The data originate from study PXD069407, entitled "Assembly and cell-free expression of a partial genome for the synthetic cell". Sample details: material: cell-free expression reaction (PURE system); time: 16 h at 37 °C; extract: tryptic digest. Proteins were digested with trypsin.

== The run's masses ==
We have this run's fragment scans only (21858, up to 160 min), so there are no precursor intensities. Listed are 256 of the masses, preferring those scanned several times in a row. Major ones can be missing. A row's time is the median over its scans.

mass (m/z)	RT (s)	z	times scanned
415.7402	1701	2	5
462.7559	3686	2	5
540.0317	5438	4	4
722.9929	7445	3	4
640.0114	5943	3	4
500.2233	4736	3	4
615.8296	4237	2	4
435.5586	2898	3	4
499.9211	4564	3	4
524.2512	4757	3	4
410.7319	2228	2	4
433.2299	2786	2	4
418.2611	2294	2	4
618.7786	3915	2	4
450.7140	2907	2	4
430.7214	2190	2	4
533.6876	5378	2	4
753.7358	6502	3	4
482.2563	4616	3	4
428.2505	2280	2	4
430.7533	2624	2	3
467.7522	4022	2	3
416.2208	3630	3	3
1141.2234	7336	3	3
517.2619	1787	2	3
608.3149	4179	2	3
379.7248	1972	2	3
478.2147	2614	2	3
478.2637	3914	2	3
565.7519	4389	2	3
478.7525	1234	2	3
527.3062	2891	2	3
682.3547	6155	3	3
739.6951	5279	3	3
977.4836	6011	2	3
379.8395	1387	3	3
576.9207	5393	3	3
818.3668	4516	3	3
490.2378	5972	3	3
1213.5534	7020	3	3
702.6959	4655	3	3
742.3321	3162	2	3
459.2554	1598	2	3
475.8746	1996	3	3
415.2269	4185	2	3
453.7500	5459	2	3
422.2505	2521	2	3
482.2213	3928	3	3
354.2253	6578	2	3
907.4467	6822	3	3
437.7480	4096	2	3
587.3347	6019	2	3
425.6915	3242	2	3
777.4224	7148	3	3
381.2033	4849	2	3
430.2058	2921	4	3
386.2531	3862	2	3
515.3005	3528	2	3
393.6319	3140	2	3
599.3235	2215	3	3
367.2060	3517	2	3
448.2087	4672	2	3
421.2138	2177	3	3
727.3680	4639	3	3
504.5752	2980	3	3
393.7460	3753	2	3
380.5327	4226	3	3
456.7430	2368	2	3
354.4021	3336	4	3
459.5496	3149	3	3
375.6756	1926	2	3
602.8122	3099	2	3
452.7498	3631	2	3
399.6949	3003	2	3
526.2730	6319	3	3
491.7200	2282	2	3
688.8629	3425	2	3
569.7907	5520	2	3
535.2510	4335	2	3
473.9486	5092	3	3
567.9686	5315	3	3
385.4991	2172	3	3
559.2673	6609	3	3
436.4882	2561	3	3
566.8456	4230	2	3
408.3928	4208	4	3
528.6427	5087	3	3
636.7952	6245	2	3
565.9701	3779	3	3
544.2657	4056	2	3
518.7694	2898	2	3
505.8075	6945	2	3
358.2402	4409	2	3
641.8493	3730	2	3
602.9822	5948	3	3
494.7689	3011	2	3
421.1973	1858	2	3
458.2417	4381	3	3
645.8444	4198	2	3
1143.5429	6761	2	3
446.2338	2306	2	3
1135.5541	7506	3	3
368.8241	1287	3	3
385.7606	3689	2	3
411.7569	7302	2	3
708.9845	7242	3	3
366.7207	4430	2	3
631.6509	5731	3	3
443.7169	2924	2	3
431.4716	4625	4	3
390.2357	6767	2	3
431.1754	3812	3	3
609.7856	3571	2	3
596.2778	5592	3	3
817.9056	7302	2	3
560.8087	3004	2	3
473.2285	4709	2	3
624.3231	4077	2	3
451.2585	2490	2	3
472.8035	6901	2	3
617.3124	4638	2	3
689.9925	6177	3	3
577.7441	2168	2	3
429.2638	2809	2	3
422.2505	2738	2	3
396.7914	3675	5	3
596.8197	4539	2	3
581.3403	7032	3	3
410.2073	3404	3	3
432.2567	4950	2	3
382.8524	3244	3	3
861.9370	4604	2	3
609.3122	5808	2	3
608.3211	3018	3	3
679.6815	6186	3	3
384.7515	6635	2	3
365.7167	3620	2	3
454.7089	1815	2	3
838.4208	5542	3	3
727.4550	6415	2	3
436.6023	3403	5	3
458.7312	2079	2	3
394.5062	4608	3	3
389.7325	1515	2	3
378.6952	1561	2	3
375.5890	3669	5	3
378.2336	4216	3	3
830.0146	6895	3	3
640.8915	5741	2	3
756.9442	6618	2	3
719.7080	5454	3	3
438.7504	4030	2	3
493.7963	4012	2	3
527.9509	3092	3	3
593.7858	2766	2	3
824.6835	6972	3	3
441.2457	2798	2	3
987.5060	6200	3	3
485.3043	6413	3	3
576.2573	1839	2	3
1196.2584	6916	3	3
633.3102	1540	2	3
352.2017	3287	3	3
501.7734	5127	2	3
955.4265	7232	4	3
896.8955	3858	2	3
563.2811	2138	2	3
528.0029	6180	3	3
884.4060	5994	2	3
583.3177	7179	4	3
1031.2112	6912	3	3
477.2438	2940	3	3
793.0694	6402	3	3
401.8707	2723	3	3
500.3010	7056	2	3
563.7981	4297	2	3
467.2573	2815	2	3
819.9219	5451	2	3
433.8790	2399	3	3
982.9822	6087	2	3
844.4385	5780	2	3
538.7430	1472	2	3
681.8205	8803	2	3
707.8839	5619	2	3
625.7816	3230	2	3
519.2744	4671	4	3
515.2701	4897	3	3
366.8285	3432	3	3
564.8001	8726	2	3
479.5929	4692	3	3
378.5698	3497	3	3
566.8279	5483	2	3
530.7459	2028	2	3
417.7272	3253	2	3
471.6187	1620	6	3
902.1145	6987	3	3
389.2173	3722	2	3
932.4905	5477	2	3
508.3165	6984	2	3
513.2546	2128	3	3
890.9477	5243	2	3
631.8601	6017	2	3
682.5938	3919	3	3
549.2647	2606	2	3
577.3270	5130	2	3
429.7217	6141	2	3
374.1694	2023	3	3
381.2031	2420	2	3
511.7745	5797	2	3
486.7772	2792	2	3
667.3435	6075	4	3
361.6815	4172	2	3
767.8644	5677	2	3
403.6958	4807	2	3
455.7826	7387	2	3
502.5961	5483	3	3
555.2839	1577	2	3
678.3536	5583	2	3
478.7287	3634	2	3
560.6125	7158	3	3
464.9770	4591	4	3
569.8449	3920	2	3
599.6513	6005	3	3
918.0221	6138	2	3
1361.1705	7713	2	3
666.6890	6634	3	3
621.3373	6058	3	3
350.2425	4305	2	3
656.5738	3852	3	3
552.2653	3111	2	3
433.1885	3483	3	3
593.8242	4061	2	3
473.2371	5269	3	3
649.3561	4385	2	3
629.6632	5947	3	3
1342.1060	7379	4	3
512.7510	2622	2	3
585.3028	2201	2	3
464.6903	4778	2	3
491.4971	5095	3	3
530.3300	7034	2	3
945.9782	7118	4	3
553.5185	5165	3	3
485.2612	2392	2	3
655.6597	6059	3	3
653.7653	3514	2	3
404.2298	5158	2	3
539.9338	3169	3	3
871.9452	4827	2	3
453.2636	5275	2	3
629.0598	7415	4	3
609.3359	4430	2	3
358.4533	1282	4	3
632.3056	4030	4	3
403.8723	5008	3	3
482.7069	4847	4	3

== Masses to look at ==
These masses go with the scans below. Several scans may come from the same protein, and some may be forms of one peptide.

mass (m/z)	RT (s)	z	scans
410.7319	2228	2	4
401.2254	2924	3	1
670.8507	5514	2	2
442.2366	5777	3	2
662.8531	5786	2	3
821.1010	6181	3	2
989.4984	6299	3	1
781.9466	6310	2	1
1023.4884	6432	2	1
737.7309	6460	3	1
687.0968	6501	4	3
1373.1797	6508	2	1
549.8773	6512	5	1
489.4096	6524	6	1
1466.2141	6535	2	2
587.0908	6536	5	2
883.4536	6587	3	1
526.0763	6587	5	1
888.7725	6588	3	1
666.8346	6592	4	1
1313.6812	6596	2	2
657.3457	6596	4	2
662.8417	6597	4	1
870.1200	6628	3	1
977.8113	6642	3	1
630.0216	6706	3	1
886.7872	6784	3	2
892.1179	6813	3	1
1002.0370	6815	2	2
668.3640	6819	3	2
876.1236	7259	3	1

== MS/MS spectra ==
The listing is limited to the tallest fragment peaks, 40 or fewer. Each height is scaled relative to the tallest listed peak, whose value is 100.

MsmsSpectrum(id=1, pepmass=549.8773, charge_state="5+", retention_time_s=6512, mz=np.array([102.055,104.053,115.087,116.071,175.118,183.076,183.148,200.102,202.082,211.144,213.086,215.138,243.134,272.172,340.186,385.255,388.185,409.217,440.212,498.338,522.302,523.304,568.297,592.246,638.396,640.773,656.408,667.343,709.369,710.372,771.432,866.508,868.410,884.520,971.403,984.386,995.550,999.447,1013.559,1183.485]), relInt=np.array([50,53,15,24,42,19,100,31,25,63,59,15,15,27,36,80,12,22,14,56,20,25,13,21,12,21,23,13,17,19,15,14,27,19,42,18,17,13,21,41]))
Assignment: AQC(+119.00)LAHDLPDPLEPLEIDGTLLPR
Probability correct: 80%
Protein: Glycerol-3-phosphate acyltransferase (plsB, P0A7A7, Escherichia coli), if the peptide is right
Peak identities:
| m/z | ion |
|---|---|
| 102.055 | imm(E) |
| 175.118 | y1 |
| 183.076 | b2-NH3 |
| 183.148 | int LP-CO |
| 200.102 | b2 |
| 211.144 | int LP |
| 213.086 | int PD |
| 215.138 | int TL |
| 243.134 | int LE |
| 272.172 | y2 |
| 340.186 | int PLE |
| 385.255 | y3 |
| 498.338 | y4 |
| 568.297 | int PLEID |
| 592.246 | b10++ |
| 638.396 | y6-H2O |
| 640.773 | b11++ |
| 656.408 | y6 |
| 771.432 | y7 |
| 866.508 | y8-H2O |
| 884.520 | y8 |
| 971.403 | b8 |
| 995.550 | y9-H2O |
| 1013.559 | y9 |
| 1183.485 | b10 |

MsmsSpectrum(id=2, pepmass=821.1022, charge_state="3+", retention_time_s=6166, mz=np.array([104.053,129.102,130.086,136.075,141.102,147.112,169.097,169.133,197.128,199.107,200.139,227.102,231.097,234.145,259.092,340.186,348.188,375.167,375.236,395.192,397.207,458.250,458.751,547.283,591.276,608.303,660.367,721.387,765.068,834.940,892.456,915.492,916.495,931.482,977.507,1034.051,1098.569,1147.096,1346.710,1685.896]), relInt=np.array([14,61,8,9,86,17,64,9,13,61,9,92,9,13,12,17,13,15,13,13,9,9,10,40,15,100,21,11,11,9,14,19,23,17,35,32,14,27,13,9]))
Assignment: PAPELGLDTSRPIMYVLPYNSK
Probability correct: 99%
Protein: Glycerol-3-phosphate acyltransferase (plsB, P0A7A7, Escherichia coli)
Peak identities:
| m/z | ion |
|---|---|
| 104.053 | imm(M) |
| 129.102 | y1-H2O |
| 130.086 | y1-NH3 |
| 136.075 | imm(Y) |
| 141.102 | a2 |
| 147.112 | y1 |
| 169.097 | b2 |
| 199.107 | int PE-CO |
| 227.102 | int PE |
| 234.145 | y2 |
| 340.186 | int PEL |
| 348.188 | y3 |
| 375.167 | int PYN |
| 395.192 | b4 |
| 397.207 | int PELG |
| 547.283 | b6-H2O |
| 591.276 | y5-NH3 |
| 608.303 | y5 |
| 660.367 | b7-H2O |
| 721.387 | y6 |
| 765.068 | y20+++ |
| 834.940 | y14++ |
| 892.456 | y15++ |
| 977.507 | y17++ |
| 1034.051 | y18++ |
| 1098.569 | y19++ |
| 1147.096 | y20++ |

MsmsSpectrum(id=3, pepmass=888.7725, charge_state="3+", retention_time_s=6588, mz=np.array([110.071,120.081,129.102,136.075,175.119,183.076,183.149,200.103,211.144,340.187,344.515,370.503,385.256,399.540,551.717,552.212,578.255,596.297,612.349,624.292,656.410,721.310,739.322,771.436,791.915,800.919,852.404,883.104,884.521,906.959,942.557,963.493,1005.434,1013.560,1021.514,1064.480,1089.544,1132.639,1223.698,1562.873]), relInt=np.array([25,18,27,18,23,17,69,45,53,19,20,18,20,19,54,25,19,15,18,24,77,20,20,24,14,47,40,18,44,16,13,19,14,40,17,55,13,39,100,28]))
Assignment: AQCLAHDLPDPLEPLEIDGTLLPR with a calcium ion in place of two protons (+37.947 Da); the site is not settled
Probability correct: 90%
Protein: Glycerol-3-phosphate acyltransferase (plsB, P0A7A7, Escherichia coli)
Peak identities:
| m/z | ion |
|---|---|
| 110.071 | imm(H) |
| 175.119 | y1 |
| 183.076 | b2-NH3 |
| 183.149 | int LP-CO |
| 200.103 | b2 |
| 211.144 | int LP |
| 340.187 | int PLE |
| 385.256 | y3 |
| 551.717 | b10++ |
| 596.297 | a6 |
| 612.349 | y11++ |
| 624.292 | b6 |
| 656.410 | y6 |
| 721.310 | b13++ |
| 739.322 | b7 |
| 771.436 | y7 |
| 852.404 | b8 |
| 883.104 | p-NH3+++ |
| 884.521 | y8 |
| 906.959 | y16++ |
| 963.493 | y17++ |
| 1013.560 | y9 |
| 1089.544 | y19++ |
| 1223.698 | y11 |
| 1562.873 | y14 |

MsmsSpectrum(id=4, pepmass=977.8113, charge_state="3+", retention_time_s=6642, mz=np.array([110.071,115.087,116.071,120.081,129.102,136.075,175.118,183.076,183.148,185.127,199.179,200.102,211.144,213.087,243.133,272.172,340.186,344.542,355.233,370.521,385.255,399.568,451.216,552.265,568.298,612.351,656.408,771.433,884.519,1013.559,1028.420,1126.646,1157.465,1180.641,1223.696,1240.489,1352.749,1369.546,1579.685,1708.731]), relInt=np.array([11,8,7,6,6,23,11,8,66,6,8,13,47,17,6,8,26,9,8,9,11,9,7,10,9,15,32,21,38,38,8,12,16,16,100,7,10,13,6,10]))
Compared with scan 3, this peptide measures about 267.12 Da heavier. The peaks in common include scan 3's y1, y3, y6, y7, y8, y9, y11 and y11++.
Assignment: AQC(+305.07)LAHDLPDPLEPLEIDGTLLPR
Probability correct: 80%
Protein: Glycerol-3-phosphate acyltransferase (plsB, P0A7A7, Escherichia coli), if the peptide is right
Peak identities:
| m/z | ion |
|---|---|
| 110.071 | imm(H) |
| 175.118 | y1 |
| 183.076 | b2-NH3 |
| 183.148 | int LP-CO |
| 185.127 | int LA |
| 200.102 | b2 |
| 211.144 | int LP |
| 213.087 | int PD |
| 243.133 | int LE |
| 272.172 | y2 |
| 340.186 | int PLE |
| 385.255 | y3 |
| 552.265 | int PDPLE |
| 568.298 | int PLEID |
| 612.351 | y11++ |
| 656.408 | y6 |
| 771.433 | y7 |
| 884.519 | y8 |
| 1013.559 | y9 |
| 1126.646 | y10 |
| 1157.465 | b8 |
| 1223.696 | y11 |
| 1352.749 | y12 |
| 1369.546 | b10 |
| 1579.685 | b12 |
| 1708.731 | b13 |

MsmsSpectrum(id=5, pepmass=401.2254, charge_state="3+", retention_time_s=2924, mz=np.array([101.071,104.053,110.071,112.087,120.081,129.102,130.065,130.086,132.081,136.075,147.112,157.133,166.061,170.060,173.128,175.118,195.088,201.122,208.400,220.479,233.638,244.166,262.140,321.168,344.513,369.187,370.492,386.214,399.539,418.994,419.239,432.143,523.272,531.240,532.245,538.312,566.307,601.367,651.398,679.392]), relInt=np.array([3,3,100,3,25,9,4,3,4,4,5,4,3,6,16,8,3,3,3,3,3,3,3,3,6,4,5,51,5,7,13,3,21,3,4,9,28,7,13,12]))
Assignment: RYVFIHGGPR
Probability correct: 99%
Protein: Glycerol-3-phosphate acyltransferase (plsB, P0A7A7, Escherichia coli)
Peak identities:
| m/z | ion |
|---|---|
| 110.071 | imm(H) |
| 112.087 | imm(R-NH3) |
| 120.081 | imm(F) |
| 136.075 | imm(Y) |
| 175.118 | y1 |
| 195.088 | int HG |
| 262.140 | y5++ |
| 369.187 | y4-NH3 |
| 386.214 | y4 |
| 419.239 | b3 |
| 523.272 | y5 |
| 538.312 | a4 |
| 566.307 | b4 |
| 651.398 | a5 |
| 679.392 | b5 |

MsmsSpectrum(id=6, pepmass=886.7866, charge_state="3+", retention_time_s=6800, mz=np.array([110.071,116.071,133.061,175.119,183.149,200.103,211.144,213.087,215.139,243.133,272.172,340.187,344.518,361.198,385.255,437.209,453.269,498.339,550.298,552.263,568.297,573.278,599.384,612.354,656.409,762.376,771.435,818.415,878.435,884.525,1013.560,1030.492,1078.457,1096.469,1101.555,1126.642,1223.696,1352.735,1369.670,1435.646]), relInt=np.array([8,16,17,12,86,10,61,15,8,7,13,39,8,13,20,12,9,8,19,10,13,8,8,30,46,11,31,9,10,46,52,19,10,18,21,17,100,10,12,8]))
Compared with scan 3, this peptide measures about 5.96 Da lighter. Recurring here: scan 3's y1, y3, y6, y7, y8, y9, y11 and y11++.
Assignment: AQC(+31.99)LAHDLPDPLEPLEIDGTLLPR
Probability correct: 80%
Protein: Glycerol-3-phosphate acyltransferase (plsB, P0A7A7, Escherichia coli), if the peptide is right
Peak identities:
| m/z | ion |
|---|---|
| 110.071 | imm(H) |
| 175.119 | y1 |
| 183.149 | int LP-CO |
| 200.103 | b2 |
| 211.144 | int LP |
| 213.087 | int PD |
| 215.139 | int TL |
| 243.133 | int LE |
| 272.172 | y2 |
| 340.187 | int PLE |
| 385.255 | y3 |
| 453.269 | int LEPL |
| 498.339 | y4 |
| 552.263 | int PDPLE |
| 568.297 | int PLEID |
| 599.384 | y5 |
| 612.354 | y11++ |
| 656.409 | y6 |
| 771.435 | y7 |
| 884.525 | y8 |
| 1013.560 | y9 |
| 1030.492 | b19++ |
| 1078.457 | b10-H2O |
| 1096.469 | b10 |
| 1126.642 | y10 |
| 1223.696 | y11 |
| 1352.735 | y12 |
| 1435.646 | b13 |

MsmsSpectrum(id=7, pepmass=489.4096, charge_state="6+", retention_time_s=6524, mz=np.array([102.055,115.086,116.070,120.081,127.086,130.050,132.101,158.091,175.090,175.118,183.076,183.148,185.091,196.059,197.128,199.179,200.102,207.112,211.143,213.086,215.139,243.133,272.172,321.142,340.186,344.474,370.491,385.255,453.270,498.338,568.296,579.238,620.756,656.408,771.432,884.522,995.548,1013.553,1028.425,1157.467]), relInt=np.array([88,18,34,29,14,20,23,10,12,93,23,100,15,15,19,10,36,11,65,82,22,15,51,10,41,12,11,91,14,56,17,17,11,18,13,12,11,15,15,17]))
Assignment: AQC(+305.07)LAHDLPDPLEPLEIDGTLLPR
Probability correct: 35%
Protein: Glycerol-3-phosphate acyltransferase (plsB, P0A7A7, Escherichia coli), if the peptide is right
Peak identities:
| m/z | ion |
|---|---|
| 102.055 | imm(E) |
| 158.091 | y1-NH3 |
| 175.118 | y1 |
| 183.076 | b2-NH3 |
| 200.102 | b2 |
| 272.172 | y2 |
| 340.186 | int PLE |
| 385.255 | y3 |
| 453.270 | int LEPL |
| 498.338 | y4 |
| 568.296 | int PLEID |
| 579.238 | b8++ |
| 656.408 | y6 |
| 771.432 | y7 |
| 884.522 | y8 |
| 995.548 | y9-H2O |
| 1013.553 | y9 |
| 1157.467 | b8 |

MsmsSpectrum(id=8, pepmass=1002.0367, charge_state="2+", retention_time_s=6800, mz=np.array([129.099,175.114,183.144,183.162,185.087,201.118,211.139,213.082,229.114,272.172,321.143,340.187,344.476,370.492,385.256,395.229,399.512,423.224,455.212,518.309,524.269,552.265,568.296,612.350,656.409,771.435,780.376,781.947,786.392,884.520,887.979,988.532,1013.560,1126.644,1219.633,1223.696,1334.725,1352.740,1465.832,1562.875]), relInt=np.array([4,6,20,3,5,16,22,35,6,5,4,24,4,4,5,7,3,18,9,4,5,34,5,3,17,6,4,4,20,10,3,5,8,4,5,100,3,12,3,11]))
Relative to scan 3, the neutral mass is about 661.24 Da lighter. Shared peaks include scan 3's y3, y6, y7, y8, y9, y11, y11++ and y14.
Assignment: DLPDPLEPLEIDGTLLPR
Probability correct: 99%
Protein: Glycerol-3-phosphate acyltransferase (plsB, P0A7A7, Escherichia coli)
Peak identities:
| m/z | ion |
|---|---|
| 272.172 | y2 |
| 340.187 | int PLE |
| 385.256 | y3 |
| 423.224 | int LPDP |
| 455.212 | int DPLE |
| 552.265 | int PDPLE |
| 568.296 | int PLEID |
| 612.350 | y11++ |
| 656.409 | y6 |
| 771.435 | y7 |
| 780.376 | b7 |
| 781.947 | y14++ |
| 884.520 | y8 |
| 887.979 | y16++ |
| 1013.560 | y9 |
| 1126.644 | y10 |
| 1223.696 | y11 |
| 1334.725 | y12-H2O |
| 1352.740 | y12 |
| 1465.832 | y13 |
| 1562.875 | y14 |

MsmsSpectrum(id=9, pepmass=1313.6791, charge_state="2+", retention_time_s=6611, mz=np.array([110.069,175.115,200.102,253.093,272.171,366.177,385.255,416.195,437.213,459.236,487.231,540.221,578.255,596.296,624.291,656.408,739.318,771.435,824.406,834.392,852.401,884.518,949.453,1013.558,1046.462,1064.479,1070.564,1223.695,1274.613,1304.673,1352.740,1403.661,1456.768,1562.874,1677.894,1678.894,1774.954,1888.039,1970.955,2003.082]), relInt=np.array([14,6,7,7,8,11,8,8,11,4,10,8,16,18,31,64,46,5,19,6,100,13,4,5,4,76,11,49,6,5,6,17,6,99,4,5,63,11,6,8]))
Relative to scan 3, this peptide measures about 37.95 Da lighter. The peaks in common include scan 3's b8, y3, y6, y7, y8, y9, y11 and y14. Moved by the same mass, divided by the ion's charge: scan 3's y19++ to 1070.564.
Assignment: AQCLAHDLPDPLEPLEIDGTLLPR
Probability correct: 99%
Protein: Glycerol-3-phosphate acyltransferase (plsB, P0A7A7, Escherichia coli)
Peak identities:
| m/z | ion |
|---|---|
| 110.069 | imm(H) |
| 200.102 | b2 |
| 253.093 | int HD |
| 272.171 | y2 |
| 366.177 | int HDL |
| 385.255 | y3 |
| 416.195 | b4 |
| 437.213 | int LAHD |
| 459.236 | a5 |
| 487.231 | b5 |
| 596.296 | a6 |
| 624.291 | b6 |
| 656.408 | y6 |
| 739.318 | b7 |
| 771.435 | y7 |
| 824.406 | a8 |
| 834.392 | b8-H2O |
| 852.401 | b8 |
| 884.518 | y8 |
| 949.453 | b9 |
| 1013.558 | y9 |
| 1046.462 | b10-H2O |
| 1064.479 | b10 |
| 1070.564 | y19++ |
| 1223.695 | y11 |
| 1274.613 | b12 |
| 1304.673 | p-H2O++ |
| 1352.740 | y12 |
| 1403.661 | b13 |
| 1562.874 | y14 |
| 1677.894 | y15 |
| 1678.894 | y15 isotope |
| 1774.954 | y16 |
| 1888.039 | y17 |
| 1970.955 | b18 |

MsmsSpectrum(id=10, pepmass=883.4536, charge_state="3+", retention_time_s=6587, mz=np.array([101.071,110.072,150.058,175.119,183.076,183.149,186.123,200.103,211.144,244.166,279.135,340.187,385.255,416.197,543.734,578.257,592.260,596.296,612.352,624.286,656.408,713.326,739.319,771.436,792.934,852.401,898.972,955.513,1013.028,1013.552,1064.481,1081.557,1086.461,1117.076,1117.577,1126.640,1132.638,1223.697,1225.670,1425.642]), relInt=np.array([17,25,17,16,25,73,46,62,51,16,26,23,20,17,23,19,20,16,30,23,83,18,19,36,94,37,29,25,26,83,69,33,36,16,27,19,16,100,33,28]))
Relative to scan 9, the neutral mass is about 22.00 Da heavier. The peaks in common include that scan's b6, b7, b8, y3, y6, y7, y9 and y11. Shifted by that mass, divided by the ion's charge: scan 9's b10 to 1086.461, b13 to 1425.642, y19++ to 1081.557.
Assignment: AQCLAHDLPDPLEPLEIDGTLLPR + a sodium ion in place of a proton (+21.982 Da) (site open)
Probability correct: 90%
Protein: Glycerol-3-phosphate acyltransferase (plsB, P0A7A7, Escherichia coli)
Peak identities:
| m/z | ion |
|---|---|
| 101.071 | imm(Q) |
| 110.072 | imm(H) |
| 175.119 | y1 |
| 183.076 | b2-NH3 |
| 183.149 | int LP-CO |
| 200.103 | b2 |
| 211.144 | int LP |
| 340.187 | int PLE |
| 385.255 | y3 |
| 416.197 | b4 |
| 543.734 | b10++ |
| 592.260 | b11++ |
| 596.296 | a6 |
| 612.352 | y11++ |
| 624.286 | b6 |
| 656.408 | y6 |
| 713.326 | b13++ |
| 739.319 | b7 |
| 771.436 | y7 |
| 852.401 | b8 |
| 898.972 | y16++ |
| 955.513 | y17++ |
| 1013.028 | y18++ |
| 1013.552 | y9 |
| 1081.557 | y19++ |
| 1086.461 | b10 |
| 1117.076 | y20++ |
| 1117.577 | y20++ isotope |
| 1126.640 | y10 |
| 1223.697 | y11 |
| 1425.642 | b13 |

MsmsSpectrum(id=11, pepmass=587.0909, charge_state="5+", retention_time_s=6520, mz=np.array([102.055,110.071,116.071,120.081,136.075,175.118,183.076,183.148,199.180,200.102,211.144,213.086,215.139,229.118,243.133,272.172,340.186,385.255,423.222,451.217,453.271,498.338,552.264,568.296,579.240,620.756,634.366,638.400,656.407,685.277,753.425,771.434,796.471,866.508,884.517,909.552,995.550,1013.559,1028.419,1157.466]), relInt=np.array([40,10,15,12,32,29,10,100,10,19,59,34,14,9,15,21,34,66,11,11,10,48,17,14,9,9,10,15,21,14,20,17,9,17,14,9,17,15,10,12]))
Assignment: AQC(+305.07)LAHDLPDPLEPLEIDGTLLPR
Probability correct: 35%
Protein: Glycerol-3-phosphate acyltransferase (plsB, P0A7A7, Escherichia coli), if the peptide is right
Peak identities:
| m/z | ion |
|---|---|
| 102.055 | imm(E) |
| 110.071 | imm(H) |
| 175.118 | y1 |
| 183.076 | b2-NH3 |
| 183.148 | int LP-CO |
| 200.102 | b2 |
| 211.144 | int LP |
| 213.086 | int PD |
| 215.139 | int TL |
| 229.118 | int DL |
| 243.133 | int LE |
| 272.172 | y2 |
| 340.186 | int PLE |
| 385.255 | y3 |
| 423.222 | int LPDP |
| 453.271 | int LEPL |
| 498.338 | y4 |
| 552.264 | int PDPLE |
| 568.296 | int PLEID |
| 579.240 | b8++ |
| 638.400 | y6-H2O |
| 656.407 | y6 |
| 685.277 | b10++ |
| 753.425 | y7-H2O |
| 771.434 | y7 |
| 866.508 | y8-H2O |
| 884.517 | y8 |
| 995.550 | y9-H2O |
| 1013.559 | y9 |
| 1157.466 | b8 |

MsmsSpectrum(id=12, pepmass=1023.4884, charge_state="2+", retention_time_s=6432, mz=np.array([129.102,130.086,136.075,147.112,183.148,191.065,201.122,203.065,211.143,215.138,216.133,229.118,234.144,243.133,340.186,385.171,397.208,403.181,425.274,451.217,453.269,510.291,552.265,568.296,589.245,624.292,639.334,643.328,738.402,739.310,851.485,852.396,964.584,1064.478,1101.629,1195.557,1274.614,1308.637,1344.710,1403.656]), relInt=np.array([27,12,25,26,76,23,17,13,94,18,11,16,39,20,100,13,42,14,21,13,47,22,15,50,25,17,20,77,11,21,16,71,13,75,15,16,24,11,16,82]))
Compared with scan 9, this peptide measures about 580.38 Da lighter. The peaks in common include that scan's b6, b7, b8, b10, b12 and b13. Shifted by that mass: scan 9's y11 to 643.328 (y6 here).
Assignment: AQCLAHDLPDPLEPLEIDG
Probability correct: 85%
Protein: Glycerol-3-phosphate acyltransferase (plsB, P0A7A7, Escherichia coli)
Peak identities:
| m/z | ion |
|---|---|
| 191.065 | y2 |
| 340.186 | int PLE |
| 453.269 | int LEPL |
| 552.265 | int PDPLE |
| 568.296 | int PLEID |
| 624.292 | b6 |
| 643.328 | y6 |
| 739.310 | b7 |
| 852.396 | b8 |
| 1064.478 | b10 |
| 1274.614 | b12 |
| 1403.656 | b13 |

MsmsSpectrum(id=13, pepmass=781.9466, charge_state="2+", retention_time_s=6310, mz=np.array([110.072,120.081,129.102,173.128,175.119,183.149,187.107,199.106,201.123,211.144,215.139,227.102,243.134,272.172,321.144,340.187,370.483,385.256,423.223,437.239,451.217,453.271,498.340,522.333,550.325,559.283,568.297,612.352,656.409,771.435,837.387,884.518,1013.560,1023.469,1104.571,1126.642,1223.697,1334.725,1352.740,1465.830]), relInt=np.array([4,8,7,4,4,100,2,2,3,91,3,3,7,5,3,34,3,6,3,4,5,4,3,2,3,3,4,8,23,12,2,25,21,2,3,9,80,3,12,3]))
Against scan 8, the neutral mass is about 440.18 Da lighter. Recurring here: that scan's y7, y8, y9, y10, y11, y11++, y12 and y13. Shifted by that mass: that scan's b7 to 340.187 (b3 here).
Assignment: PLEPLEIDGTLLPR
Probability correct: 99%
Protein: Glycerol-3-phosphate acyltransferase (plsB, P0A7A7, Escherichia coli)
Peak identities:
| m/z | ion |
|---|---|
| 175.119 | y1 |
| 183.149 | a2 |
| 199.106 | int EP-CO |
| 211.144 | b2 |
| 215.139 | int TL |
| 227.102 | int EP |
| 243.134 | int LE |
| 272.172 | y2 |
| 340.187 | b3 |
| 385.256 | y3 |
| 437.239 | b4 |
| 453.271 | int LEPL |
| 498.340 | y4 |
| 550.325 | b5 |
| 568.297 | int PLEID |
| 612.352 | y11++ |
| 656.409 | y6 |
| 771.435 | y7 |
| 884.518 | y8 |
| 1013.560 | y9 |
| 1126.642 | y10 |
| 1223.697 | y11 |
| 1334.725 | y12-H2O |
| 1352.740 | y12 |
| 1465.830 | y13 |

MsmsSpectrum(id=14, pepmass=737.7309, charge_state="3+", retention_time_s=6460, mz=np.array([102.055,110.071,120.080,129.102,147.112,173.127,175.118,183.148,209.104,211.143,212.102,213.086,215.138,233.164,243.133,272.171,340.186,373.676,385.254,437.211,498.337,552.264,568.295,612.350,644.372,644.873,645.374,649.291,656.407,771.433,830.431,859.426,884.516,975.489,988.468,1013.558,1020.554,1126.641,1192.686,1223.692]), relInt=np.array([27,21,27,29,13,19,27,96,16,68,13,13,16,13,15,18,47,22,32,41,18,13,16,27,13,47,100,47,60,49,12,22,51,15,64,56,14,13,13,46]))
Against scan 8, this peptide measures about 208.11 Da heavier. Shared peaks include scan 8's y3, y6, y7, y8, y9, y10, y11 and y11++. Shifted by that mass: scan 8's b7 to 988.468 (b9 here).
Assignment: AHDLPDPLEPLEIDGTLLPR
Probability correct: 99%
Protein: Glycerol-3-phosphate acyltransferase (plsB, P0A7A7, Escherichia coli)
Peak identities:
| m/z | ion |
|---|---|
| 102.055 | imm(E) |
| 110.071 | imm(H) |
| 175.118 | y1 |
| 183.148 | int LP-CO |
| 209.104 | b2 |
| 211.143 | int LP |
| 213.086 | int PD |
| 215.138 | int TL |
| 243.133 | int LE |
| 272.171 | y2 |
| 340.186 | int PLE |
| 373.676 | b7++ |
| 385.254 | y3 |
| 437.211 | b4 |
| 498.337 | y4 |
| 552.264 | int PDPLE |
| 568.295 | int PLEID |
| 612.350 | y11++ |
| 649.291 | b6 |
| 656.407 | y6 |
| 771.433 | y7 |
| 859.426 | b8 |
| 884.516 | y8 |
| 988.468 | b9 |
| 1013.558 | y9 |
| 1126.641 | y10 |
| 1223.692 | y11 |

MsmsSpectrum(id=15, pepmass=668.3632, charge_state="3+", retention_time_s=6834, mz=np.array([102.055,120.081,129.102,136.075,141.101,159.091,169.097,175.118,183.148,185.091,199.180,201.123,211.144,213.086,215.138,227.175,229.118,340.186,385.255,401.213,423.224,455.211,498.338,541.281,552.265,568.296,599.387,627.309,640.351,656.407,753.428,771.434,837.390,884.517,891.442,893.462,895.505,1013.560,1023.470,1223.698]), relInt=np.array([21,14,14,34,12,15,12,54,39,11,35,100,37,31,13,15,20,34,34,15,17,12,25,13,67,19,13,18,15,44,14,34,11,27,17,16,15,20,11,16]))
The same neutral mass as scan 8, at another charge. Recurring here: that scan's y3, y6, y7, y8, y9 and y11.
Assignment: DLPDPLEPLEIDGTLLPR
Probability correct: 99%
Protein: Glycerol-3-phosphate acyltransferase (plsB, P0A7A7, Escherichia coli)
Peak identities:
| m/z | ion |
|---|---|
| 102.055 | imm(E) |
| 175.118 | y1 |
| 183.148 | int LP-CO |
| 185.091 | int PD-CO |
| 199.180 | int LL-CO |
| 201.123 | a2 |
| 211.144 | int LP |
| 213.086 | int PD |
| 215.138 | int TL |
| 227.175 | int LL |
| 229.118 | b2 |
| 340.186 | int PLE |
| 385.255 | y3 |
| 423.224 | int LPDP |
| 455.211 | int DPLE |
| 498.338 | y4 |
| 552.265 | int PDPLE |
| 568.296 | int PLEID |
| 599.387 | y5 |
| 656.407 | y6 |
| 753.428 | y7-H2O |
| 771.434 | y7 |
| 884.517 | y8 |
| 1013.560 | y9 |
| 1223.698 | y11 |

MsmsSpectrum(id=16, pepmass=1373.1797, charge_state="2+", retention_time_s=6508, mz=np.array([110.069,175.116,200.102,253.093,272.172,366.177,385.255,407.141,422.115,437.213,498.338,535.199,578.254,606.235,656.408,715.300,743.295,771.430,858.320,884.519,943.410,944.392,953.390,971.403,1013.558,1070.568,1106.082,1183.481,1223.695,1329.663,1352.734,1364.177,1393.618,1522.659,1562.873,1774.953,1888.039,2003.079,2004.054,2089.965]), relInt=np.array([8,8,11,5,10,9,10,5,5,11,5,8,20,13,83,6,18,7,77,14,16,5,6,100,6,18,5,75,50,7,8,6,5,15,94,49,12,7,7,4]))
Against scan 9, the neutral mass is about 119.00 Da heavier. Shared peaks include scan 9's y8, y9, y11, y12, y14, y16, y17 and y19++. Moved by the same mass: scan 9's b4 to 535.199, b5 to 606.235, b6 to 743.295, b7 to 858.320, b8 to 971.403.
Assignment: AQC(+119.00)LAHDLPDPLEPLEIDGTLLPR
Probability correct: 90%
Protein: Glycerol-3-phosphate acyltransferase (plsB, P0A7A7, Escherichia coli)
Peak identities:
| m/z | ion |
|---|---|
| 110.069 | imm(H) |
| 175.116 | y1 |
| 200.102 | b2 |
| 253.093 | int HD |
| 272.172 | y2 |
| 366.177 | int HDL |
| 385.255 | y3 |
| 407.141 | int C(+119.00)LA |
| 422.115 | b3 |
| 437.213 | int LAHD |
| 498.338 | y4 |
| 535.199 | b4 |
| 606.235 | b5 |
| 656.408 | y6 |
| 715.300 | a6 |
| 743.295 | b6 |
| 771.430 | y7 |
| 858.320 | b7 |
| 884.519 | y8 |
| 943.410 | a8 |
| 953.390 | b8-H2O |
| 971.403 | b8 |
| 1013.558 | y9 |
| 1070.568 | y19++ |
| 1106.082 | y20++ |
| 1183.481 | b10 |
| 1223.695 | y11 |
| 1352.734 | y12 |
| 1364.177 | p-H2O++ |
| 1393.618 | b12 |
| 1522.659 | b13 |
| 1562.873 | y14 |
| 1774.953 | y16 |
| 1888.039 | y17 |
| 2003.079 | y18 |
| 2089.965 | b18 |

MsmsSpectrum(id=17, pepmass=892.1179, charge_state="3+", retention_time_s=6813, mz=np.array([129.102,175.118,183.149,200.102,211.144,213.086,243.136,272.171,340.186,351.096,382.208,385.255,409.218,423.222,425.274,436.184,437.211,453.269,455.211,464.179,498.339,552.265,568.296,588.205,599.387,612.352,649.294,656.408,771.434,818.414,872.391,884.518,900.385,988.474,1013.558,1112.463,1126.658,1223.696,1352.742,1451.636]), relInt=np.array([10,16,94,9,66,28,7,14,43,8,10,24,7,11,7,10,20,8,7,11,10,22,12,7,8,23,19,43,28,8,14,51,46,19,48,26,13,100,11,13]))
Against scan 9, this peptide measures about 47.99 Da heavier. Recurring here: that scan's y2, y3, y6, y7, y8, y9, y11 and y12. Shifted by that mass: scan 9's b4 to 464.179, b8 to 900.385, b10 to 1112.463, b13 to 1451.636.
Assignment: AQC(+47.98)LAHDLPDPLEPLEIDGTLLPR
Probability correct: 90%
Protein: Glycerol-3-phosphate acyltransferase (plsB, P0A7A7, Escherichia coli)
Peak identities:
| m/z | ion |
|---|---|
| 175.118 | y1 |
| 183.149 | int LP-CO |
| 200.102 | b2 |
| 211.144 | int LP |
| 213.086 | int PD |
| 272.171 | y2 |
| 340.186 | int PLE |
| 351.096 | b3 |
| 385.255 | y3 |
| 423.222 | int LPDP |
| 425.274 | int TLLP |
| 436.184 | a4 |
| 437.211 | int LAHD |
| 453.269 | int LEPL |
| 455.211 | int DPLE |
| 464.179 | b4 |
| 498.339 | y4 |
| 552.265 | int PDPLE |
| 568.296 | int PLEID |
| 599.387 | y5 |
| 612.352 | y11++ |
| 656.408 | y6 |
| 771.434 | y7 |
| 872.391 | a8 |
| 884.518 | y8 |
| 900.385 | b8 |
| 1013.558 | y9 |
| 1112.463 | b10 |
| 1223.696 | y11 |
| 1352.742 | y12 |
| 1451.636 | b13 |

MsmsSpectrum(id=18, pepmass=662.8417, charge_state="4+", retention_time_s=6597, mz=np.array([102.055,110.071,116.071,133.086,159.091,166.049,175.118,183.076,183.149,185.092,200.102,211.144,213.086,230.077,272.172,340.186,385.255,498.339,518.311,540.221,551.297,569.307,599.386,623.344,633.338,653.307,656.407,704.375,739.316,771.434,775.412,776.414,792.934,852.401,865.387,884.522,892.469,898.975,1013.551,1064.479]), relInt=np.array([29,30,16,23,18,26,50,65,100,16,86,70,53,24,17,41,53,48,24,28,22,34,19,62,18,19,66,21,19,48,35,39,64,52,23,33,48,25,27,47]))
Same neutral mass as scan 10, at another charge and at about the same time. A modification may sit on another residue here, which would move the fragments between the two sites. Shared peaks include that scan's b7, b8, y1, y3, y6, y7, y9 and y16++.
Assignment: AQCLAHDLPDPLEPLEIDGTLLPR, carrying a sodium ion in place of a proton (+21.982 Da) at an undetermined site
Probability correct: 90%
Protein: Glycerol-3-phosphate acyltransferase (plsB, P0A7A7, Escherichia coli)
Peak identities:
| m/z | ion |
|---|---|
| 102.055 | imm(E) |
| 110.071 | imm(H) |
| 175.118 | y1 |
| 183.076 | b2-NH3 |
| 183.149 | int LP-CO |
| 185.092 | int PD-CO |
| 200.102 | b2 |
| 211.144 | int LP |
| 213.086 | int PD |
| 272.172 | y2 |
| 340.186 | int PLE |
| 385.255 | y3 |
| 498.339 | y4 |
| 599.386 | y5 |
| 656.407 | y6 |
| 739.316 | b7 |
| 771.434 | y7 |
| 792.934 | y14++ |
| 852.401 | b8 |
| 884.522 | y8 |
| 898.975 | y16++ |
| 1013.551 | y9 |
| 1064.479 | b10 |

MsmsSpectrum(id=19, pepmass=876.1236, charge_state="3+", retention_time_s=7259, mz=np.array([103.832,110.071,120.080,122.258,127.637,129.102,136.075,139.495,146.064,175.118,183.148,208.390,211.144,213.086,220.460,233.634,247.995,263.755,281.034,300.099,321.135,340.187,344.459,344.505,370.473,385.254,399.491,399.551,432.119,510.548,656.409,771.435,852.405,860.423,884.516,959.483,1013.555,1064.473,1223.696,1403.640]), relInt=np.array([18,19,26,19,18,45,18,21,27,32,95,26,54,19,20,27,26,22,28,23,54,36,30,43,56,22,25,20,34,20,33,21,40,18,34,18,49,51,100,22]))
Same neutral mass as scan 9, at another charge, but 11 min later. The peaks in common include that scan's b10, b13, y3, y6, y7, y8, y9 and y11.
Assignment: AQCLAHDLPDPLEPLEIDGTLLPR
Probability correct: 90%
Protein: Glycerol-3-phosphate acyltransferase (plsB, P0A7A7, Escherichia coli)
Peak identities:
| m/z | ion |
|---|---|
| 110.071 | imm(H) |
| 175.118 | y1 |
| 340.187 | int PLE |
| 385.254 | y3 |
| 656.409 | y6 |
| 771.435 | y7 |
| 852.405 | b8 |
| 884.516 | y8 |
| 1013.555 | y9 |
| 1064.473 | b10 |
| 1223.696 | y11 |
| 1403.640 | b13 |

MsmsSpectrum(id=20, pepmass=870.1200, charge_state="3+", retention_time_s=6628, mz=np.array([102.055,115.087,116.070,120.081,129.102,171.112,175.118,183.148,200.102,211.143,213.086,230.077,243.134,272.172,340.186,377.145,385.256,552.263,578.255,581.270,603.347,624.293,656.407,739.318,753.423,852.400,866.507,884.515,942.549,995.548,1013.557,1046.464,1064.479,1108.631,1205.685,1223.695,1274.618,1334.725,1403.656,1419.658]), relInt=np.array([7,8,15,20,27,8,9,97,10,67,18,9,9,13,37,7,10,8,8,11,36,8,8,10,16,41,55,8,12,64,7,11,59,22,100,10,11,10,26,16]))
Assignment: unidentified

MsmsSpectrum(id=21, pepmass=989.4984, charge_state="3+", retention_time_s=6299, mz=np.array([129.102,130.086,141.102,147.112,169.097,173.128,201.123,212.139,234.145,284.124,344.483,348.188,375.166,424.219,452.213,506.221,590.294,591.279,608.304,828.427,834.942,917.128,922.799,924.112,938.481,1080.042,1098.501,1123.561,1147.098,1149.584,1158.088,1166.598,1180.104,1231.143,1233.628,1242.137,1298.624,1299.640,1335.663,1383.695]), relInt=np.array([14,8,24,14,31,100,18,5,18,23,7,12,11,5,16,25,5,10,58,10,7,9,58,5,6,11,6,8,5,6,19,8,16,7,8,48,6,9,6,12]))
Assignment: SIPADPAPELGLDTSRPIMYVLPYNSK, carrying a sodium ion in place of a proton (+21.982 Da) at an undetermined site
Probability correct: 40%
Protein: Glycerol-3-phosphate acyltransferase (plsB, P0A7A7, Escherichia coli), if the peptide is right
Peak identities:
| m/z | ion |
|---|---|
| 129.102 | y1-H2O |
| 130.086 | y1-NH3 |
| 141.102 | int PA-CO |
| 147.112 | y1 |
| 169.097 | int PA |
| 173.128 | a2 |
| 201.123 | b2 |
| 234.145 | y2 |
| 284.124 | int PAD |
| 348.188 | y3 |
| 375.166 | int PYN |
| 452.213 | int PADPA |
| 590.294 | y5-H2O |
| 591.279 | y5-NH3 |
| 608.304 | y5 |
| 834.942 | y14++ |
| 922.799 | y25+++ |
| 1123.561 | b21++ |
| 1149.584 | y20-NH3++ |
| 1158.088 | y20++ |
| 1180.104 | b22++ |
| 1233.628 | y22-NH3++ |
| 1242.137 | y22++ |
| 1298.624 | b13 |
| 1299.640 | y23++ |
| 1383.695 | y25++ |

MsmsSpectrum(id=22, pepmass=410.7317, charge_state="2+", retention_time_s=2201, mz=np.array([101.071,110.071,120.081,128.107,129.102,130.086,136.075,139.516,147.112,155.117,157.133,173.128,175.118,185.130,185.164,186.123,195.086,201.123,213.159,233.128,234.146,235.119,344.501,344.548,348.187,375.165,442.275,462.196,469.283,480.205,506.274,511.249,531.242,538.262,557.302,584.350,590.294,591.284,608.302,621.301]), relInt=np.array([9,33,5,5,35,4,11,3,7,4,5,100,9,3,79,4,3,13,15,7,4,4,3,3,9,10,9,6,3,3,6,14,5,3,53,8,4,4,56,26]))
Against scan 2, this peptide measures about 1640.84 Da lighter. The peaks in common include that scan's y1, y2, y3 and y5.
Assignment: VLPYNSK
Probability correct: 99%
Protein: Glycerol-3-phosphate acyltransferase (plsB, P0A7A7, Escherichia coli)
Peak identities:
| m/z | ion |
|---|---|
| 129.102 | y1-H2O |
| 130.086 | y1-NH3 |
| 136.075 | imm(Y) |
| 147.112 | y1 |
| 185.164 | a2 |
| 213.159 | b2 |
| 234.146 | y2 |
| 348.187 | y3 |
| 375.165 | int PYN |
| 462.196 | int PYNS |
| 511.249 | y4 |
| 590.294 | y5-H2O |
| 608.302 | y5 |

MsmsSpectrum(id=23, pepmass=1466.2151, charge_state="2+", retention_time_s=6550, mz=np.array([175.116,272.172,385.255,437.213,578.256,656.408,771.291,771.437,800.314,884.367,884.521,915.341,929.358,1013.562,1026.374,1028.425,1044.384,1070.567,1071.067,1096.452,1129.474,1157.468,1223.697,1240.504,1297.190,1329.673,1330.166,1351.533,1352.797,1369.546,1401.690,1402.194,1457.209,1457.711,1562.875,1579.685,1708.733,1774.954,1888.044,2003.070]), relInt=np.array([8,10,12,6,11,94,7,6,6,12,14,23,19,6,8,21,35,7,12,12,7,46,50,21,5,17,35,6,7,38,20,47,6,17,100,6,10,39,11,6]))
Against scan 19, the neutral mass is about 305.07 Da heavier. Recurring here: scan 19's y1, y3, y6, y7, y8, y9 and y11. Shifted by that mass: that scan's b8 to 1157.468, b10 to 1369.546, b13 to 1708.733.
Assignment: AQC(+305.07)LAHDLPDPLEPLEIDGTLLPR
Probability correct: 80%
Protein: Glycerol-3-phosphate acyltransferase (plsB, P0A7A7, Escherichia coli), if the peptide is right
Peak identities:
| m/z | ion |
|---|---|
| 175.116 | y1 |
| 272.172 | y2 |
| 385.255 | y3 |
| 437.213 | int LAHD |
| 656.408 | y6 |
| 771.437 | y7 |
| 884.521 | y8 |
| 929.358 | b6 |
| 1013.562 | y9 |
| 1026.374 | b7-H2O |
| 1044.384 | b7 |
| 1070.567 | y19++ |
| 1071.067 | y19++ isotope |
| 1129.474 | a8 |
| 1157.468 | b8 |
| 1223.697 | y11 |
| 1351.533 | b10-H2O |
| 1369.546 | b10 |
| 1457.209 | p-H2O++ |
| 1457.711 | p-NH3++ |
| 1562.875 | y14 |
| 1579.685 | b12 |
| 1708.733 | b13 |
| 1774.954 | y16 |
| 1888.044 | y17 |
| 2003.070 | y18 |

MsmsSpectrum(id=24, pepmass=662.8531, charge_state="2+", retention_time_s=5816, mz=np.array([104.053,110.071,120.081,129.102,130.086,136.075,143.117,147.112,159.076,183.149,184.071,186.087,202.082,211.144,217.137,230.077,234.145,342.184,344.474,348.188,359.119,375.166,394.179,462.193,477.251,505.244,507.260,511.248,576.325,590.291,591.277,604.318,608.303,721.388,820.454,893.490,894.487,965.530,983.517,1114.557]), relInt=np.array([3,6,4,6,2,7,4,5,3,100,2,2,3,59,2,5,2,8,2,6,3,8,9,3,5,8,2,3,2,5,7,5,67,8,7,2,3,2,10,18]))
Compared with scan 22, this peptide measures about 504.24 Da heavier. Shared peaks include that scan's y1, y2, y3, y4 and y5.
Assignment: PIMYVLPYNSK
Probability correct: 99%
Protein: Glycerol-3-phosphate acyltransferase (plsB, P0A7A7, Escherichia coli)
Peak identities:
| m/z | ion |
|---|---|
| 104.053 | imm(M) |
| 129.102 | y1-H2O |
| 130.086 | y1-NH3 |
| 136.075 | imm(Y) |
| 147.112 | y1 |
| 183.149 | a2 |
| 184.071 | int NS-H2O |
| 202.082 | int NS |
| 211.144 | b2 |
| 234.145 | y2 |
| 342.184 | b3 |
| 348.188 | y3 |
| 375.166 | int PYN |
| 394.179 | int MYV |
| 477.251 | a4 |
| 505.244 | b4 |
| 507.260 | int IMYV |
| 511.248 | y4 |
| 590.291 | y5-H2O |
| 591.277 | y5-NH3 |
| 604.318 | b5 |
| 608.303 | y5 |
| 721.388 | y6 |
| 820.454 | y7 |
| 983.517 | y8 |
| 1114.557 | y9 |

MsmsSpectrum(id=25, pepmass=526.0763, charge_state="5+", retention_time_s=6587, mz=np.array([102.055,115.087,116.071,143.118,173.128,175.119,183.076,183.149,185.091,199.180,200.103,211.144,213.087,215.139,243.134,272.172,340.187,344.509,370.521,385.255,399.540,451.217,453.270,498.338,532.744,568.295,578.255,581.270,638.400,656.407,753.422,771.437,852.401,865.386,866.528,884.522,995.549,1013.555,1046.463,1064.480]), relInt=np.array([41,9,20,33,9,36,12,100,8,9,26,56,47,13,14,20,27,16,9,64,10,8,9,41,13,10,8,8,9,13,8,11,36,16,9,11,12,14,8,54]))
The same neutral mass as scan 9, at another charge and at about the same time. Shared peaks include scan 9's b8, b10, y2, y3, y6, y7, y8 and y9.
Assignment: AQCLAHDLPDPLEPLEIDGTLLPR
Probability correct: 99%
Protein: Glycerol-3-phosphate acyltransferase (plsB, P0A7A7, Escherichia coli)
Peak identities:
| m/z | ion |
|---|---|
| 102.055 | imm(E) |
| 175.119 | y1 |
| 183.076 | b2-NH3 |
| 183.149 | int LP-CO |
| 185.091 | int PD-CO |
| 200.103 | b2 |
| 211.144 | int LP |
| 213.087 | int PD |
| 215.139 | int TL |
| 243.134 | int LE |
| 272.172 | y2 |
| 340.187 | int PLE |
| 385.255 | y3 |
| 453.270 | int LEPL |
| 498.338 | y4 |
| 532.744 | b10++ |
| 568.295 | int PLEID |
| 581.270 | b11++ |
| 638.400 | y6-H2O |
| 656.407 | y6 |
| 753.422 | y7-H2O |
| 771.437 | y7 |
| 852.401 | b8 |
| 884.522 | y8 |
| 995.549 | y9-H2O |
| 1013.555 | y9 |
| 1046.463 | b10-H2O |
| 1064.480 | b10 |

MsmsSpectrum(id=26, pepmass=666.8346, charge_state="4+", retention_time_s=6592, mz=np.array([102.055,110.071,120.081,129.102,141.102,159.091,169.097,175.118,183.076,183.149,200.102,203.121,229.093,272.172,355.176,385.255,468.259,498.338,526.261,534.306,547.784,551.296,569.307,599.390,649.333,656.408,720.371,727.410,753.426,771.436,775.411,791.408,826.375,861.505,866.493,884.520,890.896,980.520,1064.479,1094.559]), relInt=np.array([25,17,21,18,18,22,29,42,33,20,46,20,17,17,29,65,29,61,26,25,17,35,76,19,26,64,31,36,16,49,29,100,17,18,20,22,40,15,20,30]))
Assignment: AQCLAHDLPDPLEPLEIDGTLLPR with a potassium ion in place of a proton (+37.956 Da); the site is not settled
Probability correct: 40%
Protein: Glycerol-3-phosphate acyltransferase (plsB, P0A7A7, Escherichia coli), if the peptide is right
Peak identities:
| m/z | ion |
|---|---|
| 102.055 | imm(E) |
| 110.071 | imm(H) |
| 175.118 | y1 |
| 183.076 | b2-NH3 |
| 200.102 | b2 |
| 272.172 | y2 |
| 385.255 | y3 |
| 498.338 | y4 |
| 599.390 | y5 |
| 656.408 | y6 |
| 753.426 | y7-H2O |
| 771.436 | y7 |
| 826.375 | b15++ |
| 866.493 | y8-H2O |
| 884.520 | y8 |
| 890.896 | b16++ |
| 1064.479 | b10 |

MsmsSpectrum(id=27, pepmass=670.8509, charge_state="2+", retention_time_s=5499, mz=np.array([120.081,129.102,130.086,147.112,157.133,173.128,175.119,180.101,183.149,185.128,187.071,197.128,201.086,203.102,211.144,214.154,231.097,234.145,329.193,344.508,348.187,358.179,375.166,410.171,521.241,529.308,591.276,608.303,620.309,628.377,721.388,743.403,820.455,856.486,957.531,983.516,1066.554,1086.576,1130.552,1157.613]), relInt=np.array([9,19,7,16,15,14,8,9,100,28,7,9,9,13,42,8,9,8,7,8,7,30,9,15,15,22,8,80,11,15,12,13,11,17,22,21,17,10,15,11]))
Against scan 24, this peptide measures about 16.00 Da heavier. Shared peaks include that scan's b2, y1, y2, y3, y5, y6, y7 and y8. Shifted by that mass: that scan's b3 to 358.179, b4 to 521.241, b5 to 620.309, y9 to 1130.552.
Assignment: PIM(+15.99)YVLPYNSK
Probability correct: 99%
Protein: Glycerol-3-phosphate acyltransferase (plsB, P0A7A7, Escherichia coli)
Peak identities:
| m/z | ion |
|---|---|
| 129.102 | y1-H2O |
| 130.086 | y1-NH3 |
| 147.112 | y1 |
| 183.149 | a2 |
| 211.144 | b2 |
| 234.145 | y2 |
| 348.187 | y3 |
| 358.179 | b3 |
| 375.166 | int PYN |
| 410.171 | int M(+15.99)YV |
| 521.241 | b4 |
| 591.276 | y5-NH3 |
| 608.303 | y5 |
| 620.309 | b5 |
| 721.388 | y6 |
| 820.455 | y7 |
| 983.516 | y8 |
| 1066.554 | y9-CH4SO |
| 1130.552 | y9 |

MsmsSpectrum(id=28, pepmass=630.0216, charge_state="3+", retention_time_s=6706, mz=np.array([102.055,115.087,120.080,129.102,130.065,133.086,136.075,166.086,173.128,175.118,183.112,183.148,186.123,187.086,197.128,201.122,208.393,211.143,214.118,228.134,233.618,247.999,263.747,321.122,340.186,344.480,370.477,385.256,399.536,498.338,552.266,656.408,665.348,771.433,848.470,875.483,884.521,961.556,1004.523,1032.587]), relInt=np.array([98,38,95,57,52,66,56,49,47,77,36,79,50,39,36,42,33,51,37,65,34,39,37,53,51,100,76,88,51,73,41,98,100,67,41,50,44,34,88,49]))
Against scan 8, the neutral mass is about 115.02 Da lighter. Shared peaks include that scan's y3, y6, y7 and y8. Shifted by that mass: that scan's b7 to 665.348 (b6 here).
Assignment: LPDPLEPLEIDGTLLPR
Probability correct: 99%
Protein: Glycerol-3-phosphate acyltransferase (plsB, P0A7A7, Escherichia coli)
Peak identities:
| m/z | ion |
|---|---|
| 102.055 | imm(E) |
| 175.118 | y1 |
| 183.148 | a2 |
| 211.143 | b2 |
| 340.186 | int PLE |
| 385.256 | y3 |
| 498.338 | y4 |
| 552.266 | int PDPLE |
| 656.408 | y6 |
| 665.348 | b6 |
| 771.433 | y7 |
| 875.483 | b8 |
| 884.521 | y8 |
| 1004.523 | b9 |

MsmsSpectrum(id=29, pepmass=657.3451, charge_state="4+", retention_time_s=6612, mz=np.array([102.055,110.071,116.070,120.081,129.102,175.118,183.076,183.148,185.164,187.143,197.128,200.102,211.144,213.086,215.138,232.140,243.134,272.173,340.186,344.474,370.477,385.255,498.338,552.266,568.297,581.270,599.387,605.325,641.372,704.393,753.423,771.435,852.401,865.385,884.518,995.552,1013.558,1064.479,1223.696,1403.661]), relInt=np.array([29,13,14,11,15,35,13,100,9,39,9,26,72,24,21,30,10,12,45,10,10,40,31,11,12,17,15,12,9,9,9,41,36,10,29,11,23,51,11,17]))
Same neutral mass as scan 19, in a different charge state, but 11 min earlier. The peaks in common include that scan's b10, b13, y1, y3, y7, y8, y9 and y11.
Assignment: AQCLAHDLPDPLEPLEIDGTLLPR
Probability correct: 99%
Protein: Glycerol-3-phosphate acyltransferase (plsB, P0A7A7, Escherichia coli)
Peak identities:
| m/z | ion |
|---|---|
| 102.055 | imm(E) |
| 110.071 | imm(H) |
| 175.118 | y1 |
| 183.076 | b2-NH3 |
| 183.148 | int LP-CO |
| 187.143 | int TL-CO |
| 197.128 | int TL-H2O |
| 200.102 | b2 |
| 211.144 | int LP |
| 213.086 | int PD |
| 215.138 | int TL |
| 243.134 | int LE |
| 272.173 | y2 |
| 340.186 | int PLE |
| 385.255 | y3 |
| 498.338 | y4 |
| 552.266 | int PDPLE |
| 568.297 | int PLEID |
| 581.270 | b11++ |
| 599.387 | y5 |
| 753.423 | y7-H2O |
| 771.435 | y7 |
| 852.401 | b8 |
| 884.518 | y8 |
| 995.552 | y9-H2O |
| 1013.558 | y9 |
| 1064.479 | b10 |
| 1223.696 | y11 |
| 1403.661 | b13 |

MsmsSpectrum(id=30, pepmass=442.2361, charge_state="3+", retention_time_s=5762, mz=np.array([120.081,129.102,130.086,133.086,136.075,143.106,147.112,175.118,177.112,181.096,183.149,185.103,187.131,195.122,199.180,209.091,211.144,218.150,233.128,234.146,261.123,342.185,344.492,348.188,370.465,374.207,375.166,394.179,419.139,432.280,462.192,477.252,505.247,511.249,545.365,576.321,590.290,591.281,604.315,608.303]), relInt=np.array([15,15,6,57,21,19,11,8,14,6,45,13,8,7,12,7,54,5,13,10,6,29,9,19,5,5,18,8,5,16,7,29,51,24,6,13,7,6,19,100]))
Same neutral mass as scan 24, at another charge. Shared peaks include that scan's b3, b4, b5, y1, y2, y3, y4 and y5.
Assignment: PIMYVLPYNSK
Probability correct: 99%
Protein: Glycerol-3-phosphate acyltransferase (plsB, P0A7A7, Escherichia coli)
Peak identities:
| m/z | ion |
|---|---|
| 129.102 | y1-H2O |
| 130.086 | y1-NH3 |
| 136.075 | imm(Y) |
| 147.112 | y1 |
| 183.149 | a2 |
| 211.144 | b2 |
| 233.128 | int PY-CO |
| 234.146 | y2 |
| 261.123 | int PY |
| 342.185 | b3 |
| 348.188 | y3 |
| 374.207 | int LPY |
| 375.166 | int PYN |
| 394.179 | int MYV |
| 477.252 | a4 |
| 505.247 | b4 |
| 511.249 | y4 |
| 576.321 | a5 |
| 590.290 | y5-H2O |
| 591.281 | y5-NH3 |
| 604.315 | b5 |
| 608.303 | y5 |

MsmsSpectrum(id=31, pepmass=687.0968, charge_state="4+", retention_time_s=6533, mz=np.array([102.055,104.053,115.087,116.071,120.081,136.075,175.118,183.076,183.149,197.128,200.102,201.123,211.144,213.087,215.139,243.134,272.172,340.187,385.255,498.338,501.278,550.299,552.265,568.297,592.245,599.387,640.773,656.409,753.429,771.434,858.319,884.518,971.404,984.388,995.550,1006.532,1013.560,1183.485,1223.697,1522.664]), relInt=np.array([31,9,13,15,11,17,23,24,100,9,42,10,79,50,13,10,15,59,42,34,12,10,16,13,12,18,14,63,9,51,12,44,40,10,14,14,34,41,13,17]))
Same neutral mass as scan 16, in a different charge state and at about the same time. Recurring here: that scan's y2, y3, y4, y6, y7, y8, y9 and y11.
Assignment: AQC(+119.00)LAHDLPDPLEPLEIDGTLLPR
Probability correct: 85%
Protein: Glycerol-3-phosphate acyltransferase (plsB, P0A7A7, Escherichia coli)
Peak identities:
| m/z | ion |
|---|---|
| 102.055 | imm(E) |
| 175.118 | y1 |
| 183.076 | b2-NH3 |
| 183.149 | int LP-CO |
| 197.128 | int TL-H2O |
| 200.102 | b2 |
| 211.144 | int LP |
| 213.087 | int PD |
| 215.139 | int TL |
| 243.134 | int LE |
| 272.172 | y2 |
| 340.187 | int PLE |
| 385.255 | y3 |
| 498.338 | y4 |
| 552.265 | int PDPLE |
| 568.297 | int PLEID |
| 592.245 | b10++ |
| 599.387 | y5 |
| 640.773 | b11++ |
| 656.409 | y6 |
| 753.429 | y7-H2O |
| 771.434 | y7 |
| 858.319 | b7 |
| 884.518 | y8 |
| 971.404 | b8 |
| 995.550 | y9-H2O |
| 1013.560 | y9 |
| 1183.485 | b10 |
| 1223.697 | y11 |
| 1522.664 | b13 |

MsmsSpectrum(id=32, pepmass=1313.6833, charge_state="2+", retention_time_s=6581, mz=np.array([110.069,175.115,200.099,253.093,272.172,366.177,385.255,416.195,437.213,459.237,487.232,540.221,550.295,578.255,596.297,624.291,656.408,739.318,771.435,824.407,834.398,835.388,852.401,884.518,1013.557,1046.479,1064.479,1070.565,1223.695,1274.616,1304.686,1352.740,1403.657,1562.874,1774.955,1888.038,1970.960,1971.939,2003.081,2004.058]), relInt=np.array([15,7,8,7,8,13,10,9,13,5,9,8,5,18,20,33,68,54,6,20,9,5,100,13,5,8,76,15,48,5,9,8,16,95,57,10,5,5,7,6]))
The same neutral mass as scan 29, at another charge. The peaks in common include scan 29's b10, b13, y2, y3, y7, y8, y9 and y11.
Assignment: AQCLAHDLPDPLEPLEIDGTLLPR
Probability correct: 99%
Protein: Glycerol-3-phosphate acyltransferase (plsB, P0A7A7, Escherichia coli)
Peak identities:
| m/z | ion |
|---|---|
| 110.069 | imm(H) |
| 253.093 | int HD |
| 272.172 | y2 |
| 366.177 | int HDL |
| 385.255 | y3 |
| 416.195 | b4 |
| 437.213 | int LAHD |
| 459.237 | a5 |
| 487.232 | b5 |
| 596.297 | a6 |
| 624.291 | b6 |
| 656.408 | y6 |
| 739.318 | b7 |
| 771.435 | y7 |
| 824.407 | a8 |
| 834.398 | b8-H2O |
| 852.401 | b8 |
| 884.518 | y8 |
| 1013.557 | y9 |
| 1046.479 | b10-H2O |
| 1064.479 | b10 |
| 1070.565 | y19++ |
| 1223.695 | y11 |
| 1274.616 | b12 |
| 1352.740 | y12 |
| 1403.657 | b13 |
| 1562.874 | y14 |
| 1774.955 | y16 |
| 1888.038 | y17 |
| 1970.960 | b18 |
| 2003.081 | y18 |

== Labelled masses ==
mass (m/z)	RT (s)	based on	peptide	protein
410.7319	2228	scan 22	VLPYNSK	plsB
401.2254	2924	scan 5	RYVFIHGGPR	plsB
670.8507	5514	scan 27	PIM(+15.99)YVLPYNSK	plsB
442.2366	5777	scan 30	PIMYVLPYNSK	plsB
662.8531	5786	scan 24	PIMYVLPYNSK	plsB
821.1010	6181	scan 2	PAPELGLDTSRPIMYVLPYNSK	plsB
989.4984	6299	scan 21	SIPADPAPELGLDTSRPIMYVLPYNSK plus a sodium ion in place of a proton (+21.982 Da), site not determined (only a guess)	plsB, if the peptide is right
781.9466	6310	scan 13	PLEPLEIDGTLLPR	plsB
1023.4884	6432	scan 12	AQCLAHDLPDPLEPLEIDG	plsB
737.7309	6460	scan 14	AHDLPDPLEPLEIDGTLLPR	plsB
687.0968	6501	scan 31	AQC(+119.00)LAHDLPDPLEPLEIDGTLLPR	plsB
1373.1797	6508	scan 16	AQC(+119.00)LAHDLPDPLEPLEIDGTLLPR	plsB
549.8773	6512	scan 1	AQC(+119.00)LAHDLPDPLEPLEIDGTLLPR (uncertain)	plsB, if the peptide is right
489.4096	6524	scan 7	AQC(+305.07)LAHDLPDPLEPLEIDGTLLPR (only a guess)	plsB, if the peptide is right
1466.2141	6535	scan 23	AQC(+305.07)LAHDLPDPLEPLEIDGTLLPR (uncertain)	plsB, if the peptide is right
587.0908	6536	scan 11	AQC(+305.07)LAHDLPDPLEPLEIDGTLLPR (only a guess)	plsB, if the peptide is right
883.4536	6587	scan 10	AQCLAHDLPDPLEPLEIDGTLLPR with a sodium ion in place of a proton (+21.982 Da) (unlocalised)	plsB
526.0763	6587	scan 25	AQCLAHDLPDPLEPLEIDGTLLPR	plsB
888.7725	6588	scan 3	AQCLAHDLPDPLEPLEIDGTLLPR and a calcium ion in place of two protons (+37.947 Da), position not fixed by the fragments	plsB
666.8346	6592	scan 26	AQCLAHDLPDPLEPLEIDGTLLPR, carrying a potassium ion in place of a proton (+37.956 Da) at an undetermined site (only a guess)	plsB, if the peptide is right
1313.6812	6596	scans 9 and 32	AQCLAHDLPDPLEPLEIDGTLLPR	plsB
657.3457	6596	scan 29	AQCLAHDLPDPLEPLEIDGTLLPR	plsB
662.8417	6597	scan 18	AQCLAHDLPDPLEPLEIDGTLLPR + a sodium ion in place of a proton (+21.982 Da) (site open)	plsB
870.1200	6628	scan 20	unknown	-
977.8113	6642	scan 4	AQC(+305.07)LAHDLPDPLEPLEIDGTLLPR (uncertain)	plsB, if the peptide is right
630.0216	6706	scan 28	LPDPLEPLEIDGTLLPR	plsB
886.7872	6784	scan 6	AQC(+31.99)LAHDLPDPLEPLEIDGTLLPR (uncertain)	plsB, if the peptide is right
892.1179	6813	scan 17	AQC(+47.98)LAHDLPDPLEPLEIDGTLLPR	plsB
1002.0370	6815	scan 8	DLPDPLEPLEIDGTLLPR	plsB
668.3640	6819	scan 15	DLPDPLEPLEIDGTLLPR	plsB
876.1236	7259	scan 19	AQCLAHDLPDPLEPLEIDGTLLPR	plsB

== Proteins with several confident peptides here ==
- Scans 2, 3, 5, 8, 9, 10, 12, 13, 14, 15, 16, 17, 18, 19, 22, 24, 25, 27, 28, 29, 30, 31 and 32: 10 peptides of Glycerol-3-phosphate acyltransferase (plsB, P0A7A7, Escherichia coli). These scans cover residues 29-50 and 58-90 of its 807 residues. Scans 1, 4, 6, 7, 11, 21, 23 and 26 may belong here too.